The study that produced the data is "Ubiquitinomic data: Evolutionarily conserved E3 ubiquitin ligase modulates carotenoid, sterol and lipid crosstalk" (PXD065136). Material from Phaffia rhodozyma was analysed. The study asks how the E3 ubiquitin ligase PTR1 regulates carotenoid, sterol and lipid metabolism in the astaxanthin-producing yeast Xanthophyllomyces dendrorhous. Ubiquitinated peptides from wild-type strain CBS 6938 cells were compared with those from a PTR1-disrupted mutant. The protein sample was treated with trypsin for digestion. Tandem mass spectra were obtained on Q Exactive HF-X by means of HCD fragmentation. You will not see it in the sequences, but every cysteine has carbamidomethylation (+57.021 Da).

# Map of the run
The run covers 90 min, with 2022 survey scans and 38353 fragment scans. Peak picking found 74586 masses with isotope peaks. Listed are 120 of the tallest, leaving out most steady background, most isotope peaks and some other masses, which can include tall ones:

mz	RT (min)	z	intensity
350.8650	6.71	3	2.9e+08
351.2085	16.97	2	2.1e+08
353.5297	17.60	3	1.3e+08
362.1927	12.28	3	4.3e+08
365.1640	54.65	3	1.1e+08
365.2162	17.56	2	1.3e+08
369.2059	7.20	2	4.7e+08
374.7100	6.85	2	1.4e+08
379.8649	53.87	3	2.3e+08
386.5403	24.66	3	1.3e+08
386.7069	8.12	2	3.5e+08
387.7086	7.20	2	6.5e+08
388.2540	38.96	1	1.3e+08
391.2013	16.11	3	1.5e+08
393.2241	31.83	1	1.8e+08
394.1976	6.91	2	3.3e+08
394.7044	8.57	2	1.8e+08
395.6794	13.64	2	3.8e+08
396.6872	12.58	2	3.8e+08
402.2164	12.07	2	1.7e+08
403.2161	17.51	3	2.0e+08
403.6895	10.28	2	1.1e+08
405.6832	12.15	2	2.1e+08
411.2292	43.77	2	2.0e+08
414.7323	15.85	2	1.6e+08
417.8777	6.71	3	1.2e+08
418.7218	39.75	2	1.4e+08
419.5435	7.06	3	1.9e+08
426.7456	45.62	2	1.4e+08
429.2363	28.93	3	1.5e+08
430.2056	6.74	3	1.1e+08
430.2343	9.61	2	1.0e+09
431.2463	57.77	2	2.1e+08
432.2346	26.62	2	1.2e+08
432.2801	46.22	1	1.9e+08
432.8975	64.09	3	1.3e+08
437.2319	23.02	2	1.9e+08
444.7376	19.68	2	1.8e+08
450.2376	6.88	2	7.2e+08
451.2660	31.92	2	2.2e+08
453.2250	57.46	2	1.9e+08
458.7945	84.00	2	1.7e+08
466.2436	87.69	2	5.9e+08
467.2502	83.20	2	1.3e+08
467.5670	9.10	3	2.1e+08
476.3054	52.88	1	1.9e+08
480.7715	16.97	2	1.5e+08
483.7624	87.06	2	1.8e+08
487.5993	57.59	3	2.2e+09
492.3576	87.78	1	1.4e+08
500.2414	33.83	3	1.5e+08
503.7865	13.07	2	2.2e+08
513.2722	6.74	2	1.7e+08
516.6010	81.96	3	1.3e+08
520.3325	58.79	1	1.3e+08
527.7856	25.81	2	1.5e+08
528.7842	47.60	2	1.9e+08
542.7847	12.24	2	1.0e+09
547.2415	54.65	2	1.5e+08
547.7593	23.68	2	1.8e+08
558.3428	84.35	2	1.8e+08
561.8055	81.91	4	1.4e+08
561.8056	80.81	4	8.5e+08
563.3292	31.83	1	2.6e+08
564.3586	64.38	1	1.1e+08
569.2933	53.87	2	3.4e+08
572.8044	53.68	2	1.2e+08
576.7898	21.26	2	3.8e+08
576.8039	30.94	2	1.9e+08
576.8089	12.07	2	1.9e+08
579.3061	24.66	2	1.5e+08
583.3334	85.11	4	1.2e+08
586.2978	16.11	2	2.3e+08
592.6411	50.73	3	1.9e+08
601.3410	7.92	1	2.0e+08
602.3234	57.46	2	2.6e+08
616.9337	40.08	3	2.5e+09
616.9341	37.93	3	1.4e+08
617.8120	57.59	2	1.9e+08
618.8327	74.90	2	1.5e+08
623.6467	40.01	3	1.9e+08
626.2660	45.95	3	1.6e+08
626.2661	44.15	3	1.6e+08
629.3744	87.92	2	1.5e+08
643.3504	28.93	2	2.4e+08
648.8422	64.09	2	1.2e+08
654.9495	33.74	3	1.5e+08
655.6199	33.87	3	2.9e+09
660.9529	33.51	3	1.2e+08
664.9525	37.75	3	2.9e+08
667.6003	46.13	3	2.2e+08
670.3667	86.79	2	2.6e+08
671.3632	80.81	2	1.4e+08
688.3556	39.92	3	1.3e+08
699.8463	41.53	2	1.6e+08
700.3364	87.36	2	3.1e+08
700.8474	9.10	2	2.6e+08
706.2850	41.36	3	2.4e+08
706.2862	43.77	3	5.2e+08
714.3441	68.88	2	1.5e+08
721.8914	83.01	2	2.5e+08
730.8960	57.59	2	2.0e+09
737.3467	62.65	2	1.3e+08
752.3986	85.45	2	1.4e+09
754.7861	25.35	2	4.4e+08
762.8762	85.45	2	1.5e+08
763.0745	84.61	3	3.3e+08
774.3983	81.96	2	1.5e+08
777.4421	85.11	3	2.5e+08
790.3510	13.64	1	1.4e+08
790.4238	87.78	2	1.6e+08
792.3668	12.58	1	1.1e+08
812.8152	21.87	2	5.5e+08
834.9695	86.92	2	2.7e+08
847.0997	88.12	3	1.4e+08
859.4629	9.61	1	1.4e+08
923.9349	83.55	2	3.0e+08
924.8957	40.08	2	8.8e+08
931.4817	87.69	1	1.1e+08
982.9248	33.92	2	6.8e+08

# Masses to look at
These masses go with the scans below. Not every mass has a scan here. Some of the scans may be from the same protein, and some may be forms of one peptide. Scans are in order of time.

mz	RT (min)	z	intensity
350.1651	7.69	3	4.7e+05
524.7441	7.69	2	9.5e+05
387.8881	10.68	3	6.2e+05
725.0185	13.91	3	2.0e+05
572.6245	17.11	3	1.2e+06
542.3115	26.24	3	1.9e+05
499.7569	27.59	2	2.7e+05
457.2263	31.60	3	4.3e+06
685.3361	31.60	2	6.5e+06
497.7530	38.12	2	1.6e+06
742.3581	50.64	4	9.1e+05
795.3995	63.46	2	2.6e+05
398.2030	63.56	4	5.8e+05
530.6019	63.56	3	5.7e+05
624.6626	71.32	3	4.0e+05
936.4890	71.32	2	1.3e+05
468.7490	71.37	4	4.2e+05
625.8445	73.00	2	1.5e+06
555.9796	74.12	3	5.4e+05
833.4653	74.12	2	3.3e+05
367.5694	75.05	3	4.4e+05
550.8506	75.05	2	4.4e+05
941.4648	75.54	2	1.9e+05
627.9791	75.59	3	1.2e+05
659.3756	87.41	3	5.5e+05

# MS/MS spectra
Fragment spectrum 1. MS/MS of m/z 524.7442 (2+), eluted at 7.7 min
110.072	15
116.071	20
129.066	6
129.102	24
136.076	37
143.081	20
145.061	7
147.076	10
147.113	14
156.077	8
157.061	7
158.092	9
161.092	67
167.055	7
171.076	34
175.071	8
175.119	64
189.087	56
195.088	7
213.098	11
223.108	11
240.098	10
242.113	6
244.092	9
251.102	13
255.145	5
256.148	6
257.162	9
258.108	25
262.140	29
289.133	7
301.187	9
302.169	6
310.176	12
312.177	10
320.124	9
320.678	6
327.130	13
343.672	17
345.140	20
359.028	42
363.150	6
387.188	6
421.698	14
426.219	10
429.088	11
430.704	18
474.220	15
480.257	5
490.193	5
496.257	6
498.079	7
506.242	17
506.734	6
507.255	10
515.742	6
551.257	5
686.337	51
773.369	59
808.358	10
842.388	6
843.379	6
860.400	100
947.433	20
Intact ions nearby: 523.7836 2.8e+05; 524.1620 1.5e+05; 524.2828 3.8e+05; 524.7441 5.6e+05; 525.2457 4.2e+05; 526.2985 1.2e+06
Proposed peptide: TSSSYPNHR
How sure: very strong, 99%
Explained peaks:
| m/z | ion |
|---|---|
| 860.400 | y7 |
| 161.092 | a2 |
| 175.119 | y1 |
| 773.369 | y6 |
| 189.087 | b2 |
| 686.337 | y5 |
| 136.076 | immonium Y |
| 171.076 | b2-18 |
| 262.140 | y4^2 |
| 258.108 | b3-18 |
| 345.140 | b4-18 |
| 947.433 | y8 |
| 430.704 | y7^2 |
| 343.672 | y5^2 |
| 506.242 | y4-17 |
| 474.220 | y8^2 |
| 110.072 | immonium H |
| 421.698 | y7-18^2 |
| 251.102 | internal SY |
| 223.108 | internal SY-28 |
| 426.219 | y3 |
| 312.177 | y2 |
| 147.076 | internal SS-28 |
| 158.092 | y1-17 |
| 175.071 | internal SS |
| 157.061 | internal SS-18 |
| 843.379 | y7-17 |
| 363.150 | b4 |
| 515.742 | precursor-18^2 |
| 387.188 | y6^2 |
| 842.388 | y7-18 |

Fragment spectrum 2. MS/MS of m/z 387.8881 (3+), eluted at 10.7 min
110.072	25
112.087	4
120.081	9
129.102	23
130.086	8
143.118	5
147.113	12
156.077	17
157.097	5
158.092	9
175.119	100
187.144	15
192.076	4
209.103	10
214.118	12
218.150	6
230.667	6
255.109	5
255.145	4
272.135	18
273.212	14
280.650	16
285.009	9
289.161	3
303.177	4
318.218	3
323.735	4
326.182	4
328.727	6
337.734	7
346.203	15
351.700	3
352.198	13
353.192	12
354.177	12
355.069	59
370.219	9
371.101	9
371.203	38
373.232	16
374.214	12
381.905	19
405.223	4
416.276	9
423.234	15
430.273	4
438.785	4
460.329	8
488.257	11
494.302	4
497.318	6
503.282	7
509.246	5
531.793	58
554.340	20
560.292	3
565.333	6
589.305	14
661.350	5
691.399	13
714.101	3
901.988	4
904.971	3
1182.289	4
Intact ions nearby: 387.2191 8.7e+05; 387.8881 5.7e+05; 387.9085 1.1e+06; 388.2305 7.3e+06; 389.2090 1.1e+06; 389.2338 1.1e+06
Proposed peptide: VGGGSIHGPKPR
How sure: very strong, 99%
Explained peaks:
| m/z | ion |
|---|---|
| 175.119 | y1 |
| 531.793 | y11^2 |
| 110.072 | immonium H |
| 129.102 | a2 |
| 554.340 | y5 |
| 346.203 | y6^2 |
| 691.399 | y6 |
| 214.118 | b3 |
| 158.092 | y1-17 |
| 503.282 | y10^2 |
| 497.318 | y4 |
| 157.097 | b2 |
| 112.087 | immonium R-17 |
| 405.223 | internal IHGP |
| 255.145 | y2-17 |

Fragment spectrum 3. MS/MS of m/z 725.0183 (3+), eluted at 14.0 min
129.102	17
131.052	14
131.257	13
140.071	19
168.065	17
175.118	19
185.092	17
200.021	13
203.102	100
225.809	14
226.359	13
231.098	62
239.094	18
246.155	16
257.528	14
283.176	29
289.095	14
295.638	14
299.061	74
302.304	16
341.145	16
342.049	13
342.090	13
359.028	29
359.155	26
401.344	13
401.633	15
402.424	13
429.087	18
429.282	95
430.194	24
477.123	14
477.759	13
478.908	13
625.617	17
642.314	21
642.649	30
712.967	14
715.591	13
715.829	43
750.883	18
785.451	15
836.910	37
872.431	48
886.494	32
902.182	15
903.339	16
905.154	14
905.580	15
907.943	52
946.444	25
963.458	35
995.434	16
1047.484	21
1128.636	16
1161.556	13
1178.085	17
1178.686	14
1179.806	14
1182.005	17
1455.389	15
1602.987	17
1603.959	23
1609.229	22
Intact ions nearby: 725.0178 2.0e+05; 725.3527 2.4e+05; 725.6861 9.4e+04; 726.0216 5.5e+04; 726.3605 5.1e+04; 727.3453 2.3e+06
Proposed peptide: TEQAAGDENEK[GG]TEVQPGKK
How sure: very strong, 99%
Explained peaks:
| m/z | ion |
|---|---|
| 203.102 | a2 |
| 429.282 | y4 |
| 231.098 | b2 |
| 907.943 | y16^2 |
| 872.431 | y15^2 |
| 836.910 | y14^2 |
| 963.458 | y17-17^2 |
| 886.494 | y8 |
| 283.176 | internal PGK |
| 359.155 | b3 |
| 430.194 | b4 |
| 750.883 | y12^2 |
| 129.102 | y1-18 |
| 1128.636 | y9 |
| 341.145 | b3-18 |
| 785.451 | y7 |

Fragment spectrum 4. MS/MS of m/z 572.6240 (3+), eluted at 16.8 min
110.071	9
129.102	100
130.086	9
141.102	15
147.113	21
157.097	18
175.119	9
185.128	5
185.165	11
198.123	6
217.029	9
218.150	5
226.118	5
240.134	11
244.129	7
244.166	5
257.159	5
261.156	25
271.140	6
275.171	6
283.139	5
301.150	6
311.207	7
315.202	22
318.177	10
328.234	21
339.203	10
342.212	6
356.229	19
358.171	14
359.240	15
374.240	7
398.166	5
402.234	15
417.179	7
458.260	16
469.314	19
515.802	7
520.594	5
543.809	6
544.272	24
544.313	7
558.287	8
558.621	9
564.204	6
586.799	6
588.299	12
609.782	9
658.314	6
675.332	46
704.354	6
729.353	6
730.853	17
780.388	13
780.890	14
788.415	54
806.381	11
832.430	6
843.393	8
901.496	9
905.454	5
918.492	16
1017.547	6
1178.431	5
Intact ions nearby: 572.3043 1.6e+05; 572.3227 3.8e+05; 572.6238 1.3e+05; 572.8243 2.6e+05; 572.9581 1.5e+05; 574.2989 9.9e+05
Proposed peptide: unknown

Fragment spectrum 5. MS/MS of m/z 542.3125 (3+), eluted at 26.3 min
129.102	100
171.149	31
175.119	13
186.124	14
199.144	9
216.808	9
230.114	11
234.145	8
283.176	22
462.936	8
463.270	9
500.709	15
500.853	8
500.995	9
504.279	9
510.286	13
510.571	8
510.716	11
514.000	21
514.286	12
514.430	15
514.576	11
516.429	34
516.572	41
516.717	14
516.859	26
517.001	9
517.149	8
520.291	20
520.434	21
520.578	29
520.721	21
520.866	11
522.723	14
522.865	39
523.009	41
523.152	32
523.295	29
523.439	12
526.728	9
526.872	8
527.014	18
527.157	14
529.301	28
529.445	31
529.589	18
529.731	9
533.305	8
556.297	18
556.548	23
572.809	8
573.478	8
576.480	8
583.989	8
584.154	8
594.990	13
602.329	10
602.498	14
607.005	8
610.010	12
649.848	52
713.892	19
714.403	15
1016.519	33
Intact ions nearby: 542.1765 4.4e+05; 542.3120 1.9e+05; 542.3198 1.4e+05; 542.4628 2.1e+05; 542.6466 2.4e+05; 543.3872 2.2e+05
Proposed peptide: VVKPGKPANMVQAASK
How sure: strong, 90%
Explained peaks:
| m/z | ion |
|---|---|
| 129.102 | y1-18 |
| 649.848 | y13^2 |
| 1016.519 | y10 |
| 171.149 | a2 |
| 713.892 | y14^2 |
| 199.144 | b2 |
| 504.279 | y5 |
| 234.145 | y2 |
| 572.809 | y11^2 |

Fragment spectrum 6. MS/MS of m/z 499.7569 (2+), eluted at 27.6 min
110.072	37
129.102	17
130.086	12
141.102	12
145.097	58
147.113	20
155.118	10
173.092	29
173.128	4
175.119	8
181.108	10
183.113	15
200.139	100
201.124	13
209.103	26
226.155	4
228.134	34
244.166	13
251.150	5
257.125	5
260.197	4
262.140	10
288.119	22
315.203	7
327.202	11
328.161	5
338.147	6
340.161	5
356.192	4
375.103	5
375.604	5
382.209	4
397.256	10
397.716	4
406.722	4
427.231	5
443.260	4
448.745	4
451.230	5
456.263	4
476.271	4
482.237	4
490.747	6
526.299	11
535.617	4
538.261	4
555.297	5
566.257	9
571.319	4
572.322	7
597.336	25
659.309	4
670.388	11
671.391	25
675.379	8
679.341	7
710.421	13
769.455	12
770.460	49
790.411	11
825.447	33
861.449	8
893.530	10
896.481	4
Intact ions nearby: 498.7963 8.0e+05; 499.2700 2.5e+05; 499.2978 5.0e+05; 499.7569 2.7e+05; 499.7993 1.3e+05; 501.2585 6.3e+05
Proposed peptide: HAWQTLDK
How sure: very strong, 99%
Explained peaks:
| m/z | ion |
|---|---|
| 110.072 | immonium H |
| 209.103 | b2 |
| 147.113 | y1 |
| 129.102 | y1-18 |
| 130.086 | y1-17 |
| 790.411 | y6 |
| 181.108 | a2 |
| 262.140 | y2 |
| 861.449 | y7 |
| 490.747 | precursor-18^2 |
| 476.271 | y4 |

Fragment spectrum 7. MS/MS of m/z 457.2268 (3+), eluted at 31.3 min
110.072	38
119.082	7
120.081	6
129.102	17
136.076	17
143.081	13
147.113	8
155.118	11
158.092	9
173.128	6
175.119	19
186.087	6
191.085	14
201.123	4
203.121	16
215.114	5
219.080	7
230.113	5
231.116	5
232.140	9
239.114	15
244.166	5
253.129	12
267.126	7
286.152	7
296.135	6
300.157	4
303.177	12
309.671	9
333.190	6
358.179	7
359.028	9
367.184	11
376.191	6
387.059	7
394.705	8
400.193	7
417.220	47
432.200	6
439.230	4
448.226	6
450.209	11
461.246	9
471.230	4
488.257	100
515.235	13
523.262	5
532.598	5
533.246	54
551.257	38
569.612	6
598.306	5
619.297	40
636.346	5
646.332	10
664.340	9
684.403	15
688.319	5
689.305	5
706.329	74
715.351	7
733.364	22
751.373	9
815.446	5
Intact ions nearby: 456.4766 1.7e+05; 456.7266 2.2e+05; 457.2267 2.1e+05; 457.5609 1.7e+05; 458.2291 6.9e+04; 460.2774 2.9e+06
Proposed peptide: HTGPGTLSMANAGR
How sure: very strong, 99%
Explained peaks:
| m/z | ion |
|---|---|
| 488.257 | y5 |
| 706.329 | y7 |
| 533.246 | b6-18 |
| 417.220 | y4 |
| 619.297 | y6 |
| 110.072 | immonium H |
| 551.257 | b6 |
| 733.364 | b8-18 |
| 175.119 | y1 |
| 239.114 | b2 |
| 191.085 | internal SM-28 |
| 303.177 | y3 |
| 450.209 | b5 |
| 367.184 | b8-18^2 |
| 646.332 | b7-18 |
| 751.373 | b8 |
| 158.092 | y1-17 |
| 232.140 | y2 |
| 664.340 | b7 |
| 400.193 | y4-17 |
| 267.126 | b6-18^2 |
| 219.080 | internal SM |
| 286.152 | y3-17 |
| 186.087 | internal AN |
| 173.128 | internal LS-28 |
| 376.191 | b8^2 |
| 296.135 | b3 |
| 432.200 | b5-18 |
| 636.346 | a7 |
| 523.262 | a6 |
| 689.305 | y7-17 |
| 215.114 | y2-17 |
| 688.319 | y7-18 |
| 471.230 | y5-17 |
| 201.123 | internal LS |

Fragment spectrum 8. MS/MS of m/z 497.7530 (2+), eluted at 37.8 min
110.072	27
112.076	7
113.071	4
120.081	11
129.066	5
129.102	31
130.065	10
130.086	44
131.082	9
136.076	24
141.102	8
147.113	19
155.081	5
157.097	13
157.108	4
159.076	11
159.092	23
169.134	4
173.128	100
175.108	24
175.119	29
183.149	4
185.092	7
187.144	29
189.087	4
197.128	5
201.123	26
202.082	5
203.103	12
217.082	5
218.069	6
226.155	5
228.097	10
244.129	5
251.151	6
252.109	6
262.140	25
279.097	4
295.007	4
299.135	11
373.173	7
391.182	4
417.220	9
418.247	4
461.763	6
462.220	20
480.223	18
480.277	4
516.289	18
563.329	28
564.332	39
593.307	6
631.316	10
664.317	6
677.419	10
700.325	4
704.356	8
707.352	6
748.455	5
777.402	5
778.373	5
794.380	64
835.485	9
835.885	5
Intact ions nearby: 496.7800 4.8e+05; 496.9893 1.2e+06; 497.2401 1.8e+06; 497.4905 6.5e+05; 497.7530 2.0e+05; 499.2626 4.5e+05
Proposed peptide: SISNISSMR
How sure: very strong, 98%
Explained peaks:
| m/z | ion |
|---|---|
| 173.128 | a2 |
| 794.380 | y7 |
| 175.119 | y1 |
| 201.123 | b2 |
| 480.223 | y4 |
| 707.352 | y6 |
| 593.307 | y5 |
| 157.108 | y1-18 |

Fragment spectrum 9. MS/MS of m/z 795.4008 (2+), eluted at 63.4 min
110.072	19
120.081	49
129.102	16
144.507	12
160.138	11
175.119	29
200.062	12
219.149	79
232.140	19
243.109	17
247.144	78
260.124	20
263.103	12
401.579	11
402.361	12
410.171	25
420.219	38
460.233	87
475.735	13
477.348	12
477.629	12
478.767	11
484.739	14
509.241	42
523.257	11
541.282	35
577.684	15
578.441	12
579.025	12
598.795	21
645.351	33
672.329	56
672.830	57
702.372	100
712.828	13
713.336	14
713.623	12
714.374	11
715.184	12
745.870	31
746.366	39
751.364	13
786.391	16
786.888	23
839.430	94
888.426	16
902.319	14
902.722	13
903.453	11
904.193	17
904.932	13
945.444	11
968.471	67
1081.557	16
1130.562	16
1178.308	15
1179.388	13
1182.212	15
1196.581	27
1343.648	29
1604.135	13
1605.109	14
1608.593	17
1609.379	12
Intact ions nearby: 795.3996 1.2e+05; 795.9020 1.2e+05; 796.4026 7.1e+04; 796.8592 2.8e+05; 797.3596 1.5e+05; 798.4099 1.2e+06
Proposed peptide: VFFDIEHGGKPMGR
How sure: very strong, 99%
Explained peaks:
| m/z | ion |
|---|---|
| 702.372 | y7 |
| 839.430 | y8 |
| 460.233 | y4 |
| 219.149 | a2 |
| 247.144 | b2 |
| 968.471 | y9 |
| 672.830 | y12^2+i |
| 672.329 | y12^2 |
| 120.081 | immonium F |
| 509.241 | b4 |
| 746.366 | y13^2+i |
| 420.219 | y8^2 |
| 541.282 | y10^2 |
| 645.351 | y6 |
| 745.870 | y13^2 |
| 1343.648 | y12 |
| 175.119 | y1 |
| 1196.581 | y11 |
| 410.171 | internal FFD |
| 786.888 | precursor-17^2 |
| 598.795 | y11^2 |
| 110.072 | immonium H |
| 232.140 | y2 |
| 888.426 | b7 |
| 786.391 | precursor-18^2 |
| 1081.557 | y10 |
| 1130.562 | b10 |
| 484.739 | y9^2 |
| 475.735 | y9-18^2 |
| 751.364 | b6 |
| 263.103 | internal FD |
| 945.444 | b8 |
| 523.257 | internal FFDI |

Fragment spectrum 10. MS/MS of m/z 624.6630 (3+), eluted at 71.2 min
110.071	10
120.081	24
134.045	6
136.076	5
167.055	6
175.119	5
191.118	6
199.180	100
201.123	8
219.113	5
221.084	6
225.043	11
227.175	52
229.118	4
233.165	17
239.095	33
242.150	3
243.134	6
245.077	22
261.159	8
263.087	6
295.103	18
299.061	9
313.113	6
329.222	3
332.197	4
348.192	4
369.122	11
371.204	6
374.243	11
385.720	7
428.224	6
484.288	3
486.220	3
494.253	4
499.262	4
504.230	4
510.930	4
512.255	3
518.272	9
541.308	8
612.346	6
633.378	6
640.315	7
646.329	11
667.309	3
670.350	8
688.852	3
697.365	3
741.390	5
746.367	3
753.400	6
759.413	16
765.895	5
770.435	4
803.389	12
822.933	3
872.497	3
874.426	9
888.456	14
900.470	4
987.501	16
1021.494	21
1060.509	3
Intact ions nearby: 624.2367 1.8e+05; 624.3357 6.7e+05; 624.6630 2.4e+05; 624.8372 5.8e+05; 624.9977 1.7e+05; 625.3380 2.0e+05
Proposed peptide: DILHQCVVHHMTLLR
How sure: strong, 90%
Explained peaks:
| m/z | ion |
|---|---|
| 110.071 | immonium H |
| 201.123 | a2 |
| 385.720 | y6^2 |
| 753.400 | y6-17 |
| 633.378 | y5 |
| 175.119 | y1 |
| 765.895 | y12^2 |
| 510.930 | y12^3 |
| 770.435 | y6 |
| 229.118 | b2 |
| 688.852 | y11-17^2 |
| 697.365 | y11^2 |

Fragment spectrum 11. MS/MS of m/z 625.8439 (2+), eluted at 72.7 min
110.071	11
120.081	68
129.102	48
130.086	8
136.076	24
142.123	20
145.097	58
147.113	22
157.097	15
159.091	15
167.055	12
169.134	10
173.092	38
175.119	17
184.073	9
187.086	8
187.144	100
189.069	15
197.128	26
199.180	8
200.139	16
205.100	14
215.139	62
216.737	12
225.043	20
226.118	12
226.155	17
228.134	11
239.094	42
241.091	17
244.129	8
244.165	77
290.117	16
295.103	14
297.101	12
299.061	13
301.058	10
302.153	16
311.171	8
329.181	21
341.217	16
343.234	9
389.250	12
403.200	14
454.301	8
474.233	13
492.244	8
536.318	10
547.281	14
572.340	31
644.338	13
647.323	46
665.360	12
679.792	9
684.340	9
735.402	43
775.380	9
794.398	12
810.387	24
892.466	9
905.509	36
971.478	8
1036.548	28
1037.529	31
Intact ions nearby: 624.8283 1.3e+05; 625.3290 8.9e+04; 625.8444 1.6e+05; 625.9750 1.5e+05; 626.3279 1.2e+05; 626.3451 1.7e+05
Proposed peptide: ITMGLYGATVPK
How sure: very strong, 99%
Explained peaks:
| m/z | ion |
|---|---|
| 187.144 | a2 |
| 244.165 | y2 |
| 215.139 | b2 |
| 129.102 | y1-18 |
| 735.402 | y7 |
| 905.509 | y9 |
| 572.340 | y6 |
| 1036.548 | y10 |
| 197.128 | b2-18 |
| 136.076 | immonium Y |
| 147.113 | y1 |
| 329.181 | internal GATV |
| 226.155 | y2-18 |
| 302.153 | internal MGL |
| 290.117 | internal TMG |
| 403.200 | b4 |
| 343.234 | y3 |
| 130.086 | y1-17 |

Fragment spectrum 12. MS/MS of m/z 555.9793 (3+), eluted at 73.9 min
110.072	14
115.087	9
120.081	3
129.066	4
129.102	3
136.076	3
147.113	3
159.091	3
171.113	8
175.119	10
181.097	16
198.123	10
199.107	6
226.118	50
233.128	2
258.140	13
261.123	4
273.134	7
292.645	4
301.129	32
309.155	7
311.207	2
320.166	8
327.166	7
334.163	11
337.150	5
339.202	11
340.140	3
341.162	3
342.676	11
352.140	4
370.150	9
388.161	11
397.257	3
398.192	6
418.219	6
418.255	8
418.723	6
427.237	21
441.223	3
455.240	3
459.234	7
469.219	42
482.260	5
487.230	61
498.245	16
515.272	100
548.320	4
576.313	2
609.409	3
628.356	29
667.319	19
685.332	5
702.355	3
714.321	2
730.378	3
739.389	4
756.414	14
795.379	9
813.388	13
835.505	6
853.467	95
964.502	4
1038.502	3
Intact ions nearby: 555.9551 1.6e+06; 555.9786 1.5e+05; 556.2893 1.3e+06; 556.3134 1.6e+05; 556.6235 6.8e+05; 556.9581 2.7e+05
Proposed peptide: TPPYVTATPEVIHLK
How sure: strong, 90%
Explained peaks:
| m/z | ion |
|---|---|
| 181.097 | b2-18 |
| 110.072 | immonium H |
| 418.255 | y7^2 |
| 171.113 | a2 |
| 835.505 | y7 |
| 199.107 | b2 |
| 147.113 | y1 |
| 136.076 | immonium Y |
| 609.409 | y5 |
| 397.257 | y3 |
| 129.102 | y1-18 |
| 730.378 | b7 |
Another precursor seems to contribute: HYSVPTQPQIPGWR, charge 3, m/z 555.96; its peaks: y1 175.119, b2 301.129, b3 388.161, y3 418.219, b4 487.230, y4 515.272, y5 628.356, b6 685.332, y6 756.414, b7 813.388, y7 853.467, b9 1038.502

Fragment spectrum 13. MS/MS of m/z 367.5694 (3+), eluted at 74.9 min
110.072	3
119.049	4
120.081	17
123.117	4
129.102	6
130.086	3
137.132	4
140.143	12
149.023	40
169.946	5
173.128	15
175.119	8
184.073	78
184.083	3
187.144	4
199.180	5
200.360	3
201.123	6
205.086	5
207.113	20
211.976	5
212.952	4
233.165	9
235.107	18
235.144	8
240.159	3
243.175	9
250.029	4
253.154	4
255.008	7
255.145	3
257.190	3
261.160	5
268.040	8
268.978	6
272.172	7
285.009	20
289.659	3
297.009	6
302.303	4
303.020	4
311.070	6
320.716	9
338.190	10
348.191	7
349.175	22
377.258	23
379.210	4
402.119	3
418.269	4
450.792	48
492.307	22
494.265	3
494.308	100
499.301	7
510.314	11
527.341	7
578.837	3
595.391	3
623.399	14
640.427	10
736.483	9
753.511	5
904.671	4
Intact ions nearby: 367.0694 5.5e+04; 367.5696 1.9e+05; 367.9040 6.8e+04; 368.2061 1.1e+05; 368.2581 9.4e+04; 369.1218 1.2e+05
Proposed peptide: LSFLIVRPR
How sure: very strong, 99%
Explained peaks:
| m/z | ion |
|---|---|
| 494.308 | y8^2 |
| 450.792 | y7^2 |
| 377.258 | y6^2 |
| 207.113 | internal SF-28 |
| 235.107 | internal SF |
| 120.081 | immonium F |
| 173.128 | a2 |
| 623.399 | y5-17 |
| 510.314 | y4-17 |
| 640.427 | y5 |
| 233.165 | internal FL-28 |
| 736.483 | y6-17 |
| 320.716 | y5^2 |
| 175.119 | y1 |
| 348.191 | b3 |
| 272.172 | y2 |
| 527.341 | y4 |
| 201.123 | b2 |
| 753.511 | y6 |
| 261.160 | internal FL |
| 255.145 | y2-17 |

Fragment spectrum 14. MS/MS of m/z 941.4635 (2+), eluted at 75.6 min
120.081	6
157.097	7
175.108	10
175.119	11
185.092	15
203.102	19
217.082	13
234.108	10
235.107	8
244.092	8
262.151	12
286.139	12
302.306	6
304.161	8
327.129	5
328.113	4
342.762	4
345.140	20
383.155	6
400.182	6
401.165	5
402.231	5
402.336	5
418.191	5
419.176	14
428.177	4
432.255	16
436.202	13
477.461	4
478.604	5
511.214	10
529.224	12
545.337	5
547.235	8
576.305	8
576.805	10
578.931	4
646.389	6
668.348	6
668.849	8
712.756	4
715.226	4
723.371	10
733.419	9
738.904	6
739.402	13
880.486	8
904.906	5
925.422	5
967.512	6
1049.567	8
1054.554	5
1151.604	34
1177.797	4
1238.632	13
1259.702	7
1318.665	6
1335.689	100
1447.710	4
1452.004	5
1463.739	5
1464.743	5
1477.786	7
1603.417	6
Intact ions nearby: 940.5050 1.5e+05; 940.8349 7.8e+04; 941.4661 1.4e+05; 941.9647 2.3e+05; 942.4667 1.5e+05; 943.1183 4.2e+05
Proposed peptide: TTTDQPSPSSFSTLGLSR
How sure: very strong, 99%
Explained peaks:
| m/z | ion |
|---|---|
| 1335.689 | y13 |
| 1151.604 | y11 |
| 345.140 | internal TDQ |
| 203.102 | b2 |
| 432.255 | y4 |
| 185.092 | b2-18 |
| 419.176 | b4 |
| 217.082 | internal TD |
| 1238.632 | y12 |
| 529.224 | b5-18 |
| 286.139 | b3-18 |
| 262.151 | y2 |
| 175.119 | y1 |
| 576.805 | y11^2+i |
| 175.108 | a2 |
| 723.371 | y14-18^2 |
| 733.419 | y7 |
| 668.849 | y13^2+i |
| 547.235 | b5 |
| 576.305 | y11^2 |
| 235.107 | internal SF |
| 880.486 | y8 |
| 244.092 | internal DQ |
| 967.512 | y9 |
| 668.348 | y13^2 |
| 120.081 | immonium F |
| 1318.665 | y13-17 |
| 646.389 | y6 |
| 327.129 | internal TDQ-18 |
| 1464.743 | y14+i |
| 545.337 | y5 |
| 1054.554 | y10 |
| 1463.739 | y14 |
| 401.165 | b4-18 |
| 428.177 | internal DQPS |

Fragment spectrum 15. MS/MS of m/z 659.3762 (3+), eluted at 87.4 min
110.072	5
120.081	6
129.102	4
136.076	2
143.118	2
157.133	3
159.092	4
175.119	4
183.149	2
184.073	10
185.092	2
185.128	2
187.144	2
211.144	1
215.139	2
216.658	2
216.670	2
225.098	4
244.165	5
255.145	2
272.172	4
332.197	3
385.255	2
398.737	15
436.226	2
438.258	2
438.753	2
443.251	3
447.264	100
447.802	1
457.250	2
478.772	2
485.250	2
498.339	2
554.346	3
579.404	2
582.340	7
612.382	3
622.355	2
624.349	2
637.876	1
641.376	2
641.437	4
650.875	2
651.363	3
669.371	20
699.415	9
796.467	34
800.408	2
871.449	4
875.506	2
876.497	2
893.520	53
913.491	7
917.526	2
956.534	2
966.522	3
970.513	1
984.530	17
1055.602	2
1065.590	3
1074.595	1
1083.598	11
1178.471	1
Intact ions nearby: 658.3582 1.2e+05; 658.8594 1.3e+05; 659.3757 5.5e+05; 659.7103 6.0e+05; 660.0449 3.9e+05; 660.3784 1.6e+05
Proposed peptide: ALFLHSPFAVPPSNLLPR
How sure: very strong, 99%
Explained peaks:
| m/z | ion |
|---|---|
| 447.264 | y8^2 |
| 893.520 | y8 |
| 796.467 | y7 |
| 669.371 | b6 |
| 984.530 | b9 |
| 398.737 | y7^2 |
| 1083.598 | b10 |
| 699.415 | y6 |
| 582.340 | b5 |
| 913.491 | b8 |
| 120.081 | immonium F |
| 110.072 | immonium H |
| 175.119 | y1 |
| 272.172 | y2 |
| 225.098 | internal HS |
| 966.522 | b9-18 |
| 332.197 | b3 |
| 554.346 | a5 |
| 651.363 | b6-18 |
| 612.382 | y5 |
| 157.133 | a2 |
| 1065.590 | b10-18 |
| 385.255 | y3 |
| 438.753 | y8-17^2 |
| 641.376 | a6 |
| 875.506 | y8-18 |
| 1055.602 | a10 |
| 185.128 | b2 |
| 457.250 | b8^2 |
| 255.145 | y2-17 |
| 876.497 | y8-17 |
| 956.534 | a9 |
| 622.355 | internal PPSNLL |
| 185.092 | internal SP |
| 183.149 | internal LP-28 |
| 438.258 | y8-18^2 |
| 485.250 | internal FLHS |
| 498.339 | y4 |
| 211.144 | internal LP |

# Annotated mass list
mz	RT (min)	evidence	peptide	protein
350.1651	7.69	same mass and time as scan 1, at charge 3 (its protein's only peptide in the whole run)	TSSSYPNHR	Pkinase-domain-containing protein (A0A0F7SSL2) (rests on one peptide)
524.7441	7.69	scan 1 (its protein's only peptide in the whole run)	TSSSYPNHR	Pkinase-domain-containing protein (A0A0F7SSL2) (rests on one peptide)
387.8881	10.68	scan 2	VGGGSIHGPKPR	Large ribosomal subunit protein uL4m (A0A0F7SL10)
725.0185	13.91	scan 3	TEQAAGDENEK[GG]TEVQPGKK	Cytochrome P450 CYP4/CYP19/CYP26 subfamilies (A0A0F7SR76)
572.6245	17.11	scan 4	unassigned	-
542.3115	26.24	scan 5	VVKPGKPANMVQAASK	Large ribosomal subunit protein uL4m (A0A0F7SL10)
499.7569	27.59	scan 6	HAWQTLDK	Protein phosphatase 2C/pyruvate dehydrogenase (Lipoamide) phosphatase (A0A0F7SMB2)
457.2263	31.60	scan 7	HTGPGTLSMANAGR	Peptidyl-prolyl cis-trans isomerase (A0A0F7SPJ9)
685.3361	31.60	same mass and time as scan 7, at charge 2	HTGPGTLSMANAGR	Peptidyl-prolyl cis-trans isomerase (A0A0F7SPJ9)
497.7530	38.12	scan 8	SISNISSMR	Large ribosomal subunit protein uL4m (A0A0F7SL10)
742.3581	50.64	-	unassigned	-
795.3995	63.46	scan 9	VFFDIEHGGKPMGR	Peptidyl-prolyl cis-trans isomerase (A0A0F7SPJ9)
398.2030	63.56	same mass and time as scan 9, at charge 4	VFFDIEHGGKPMGR	Peptidyl-prolyl cis-trans isomerase (A0A0F7SPJ9)
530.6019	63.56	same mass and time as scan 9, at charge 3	VFFDIEHGGKPMGR	Peptidyl-prolyl cis-trans isomerase (A0A0F7SPJ9)
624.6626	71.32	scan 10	DILHQCVVHHMTLLR	Large ribosomal subunit protein uL4m (A0A0F7SL10)
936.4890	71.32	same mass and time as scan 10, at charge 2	DILHQCVVHHMTLLR	Large ribosomal subunit protein uL4m (A0A0F7SL10)
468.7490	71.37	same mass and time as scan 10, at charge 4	DILHQCVVHHMTLLR	Large ribosomal subunit protein uL4m (A0A0F7SL10)
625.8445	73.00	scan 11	ITMGLYGATVPK	Peptidyl-prolyl cis-trans isomerase (A0A0F7SPJ9)
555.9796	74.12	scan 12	TPPYVTATPEVIHLK	Protein phosphatase 2C/pyruvate dehydrogenase (Lipoamide) phosphatase (A0A0F7SMB2)
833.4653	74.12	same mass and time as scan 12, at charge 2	TPPYVTATPEVIHLK	Protein phosphatase 2C/pyruvate dehydrogenase (Lipoamide) phosphatase (A0A0F7SMB2)
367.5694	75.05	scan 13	LSFLIVRPR	Cytochrome P450 CYP4/CYP19/CYP26 subfamilies (A0A0F7SR76)
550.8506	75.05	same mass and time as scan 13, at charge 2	LSFLIVRPR	Cytochrome P450 CYP4/CYP19/CYP26 subfamilies (A0A0F7SR76)
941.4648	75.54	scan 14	TTTDQPSPSSFSTLGLSR	Protein phosphatase 2C/pyruvate dehydrogenase (Lipoamide) phosphatase (A0A0F7SMB2)
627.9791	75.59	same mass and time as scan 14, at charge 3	TTTDQPSPSSFSTLGLSR	Protein phosphatase 2C/pyruvate dehydrogenase (Lipoamide) phosphatase (A0A0F7SMB2)
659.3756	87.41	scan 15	ALFLHSPFAVPPSNLLPR	Large ribosomal subunit protein uL4m (A0A0F7SL10)

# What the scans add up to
- Scans 2, 5, 8, 10 and 15: 5 peptides of Large ribosomal subunit protein uL4m (A0A0F7SL10, Phaffia rhodozyma). These scans cover residues 113-127, 166-177, 225-240 and 256-282 of its 412 residues.
- Scans 3 and 13: 2 peptides of Cytochrome P450 CYP4/CYP19/CYP26 subfamilies (A0A0F7SR76, Phaffia rhodozyma). These scans cover residues 279-297 and 531-539 of its 559 residues.
- Scans 6, 12 and 14: 3 peptides of Protein phosphatase 2C/pyruvate dehydrogenase (Lipoamide) phosphatase (A0A0F7SMB2, Phaffia rhodozyma). These scans cover residues 261-278, 307-314 and 490-504 of its 1994 residues.
- Scans 7, 9 and 11: 3 peptides of Peptidyl-prolyl cis-trans isomerase (A0A0F7SPJ9, Phaffia rhodozyma). These scans cover residues 38-63 and 124-137 of its 275 residues.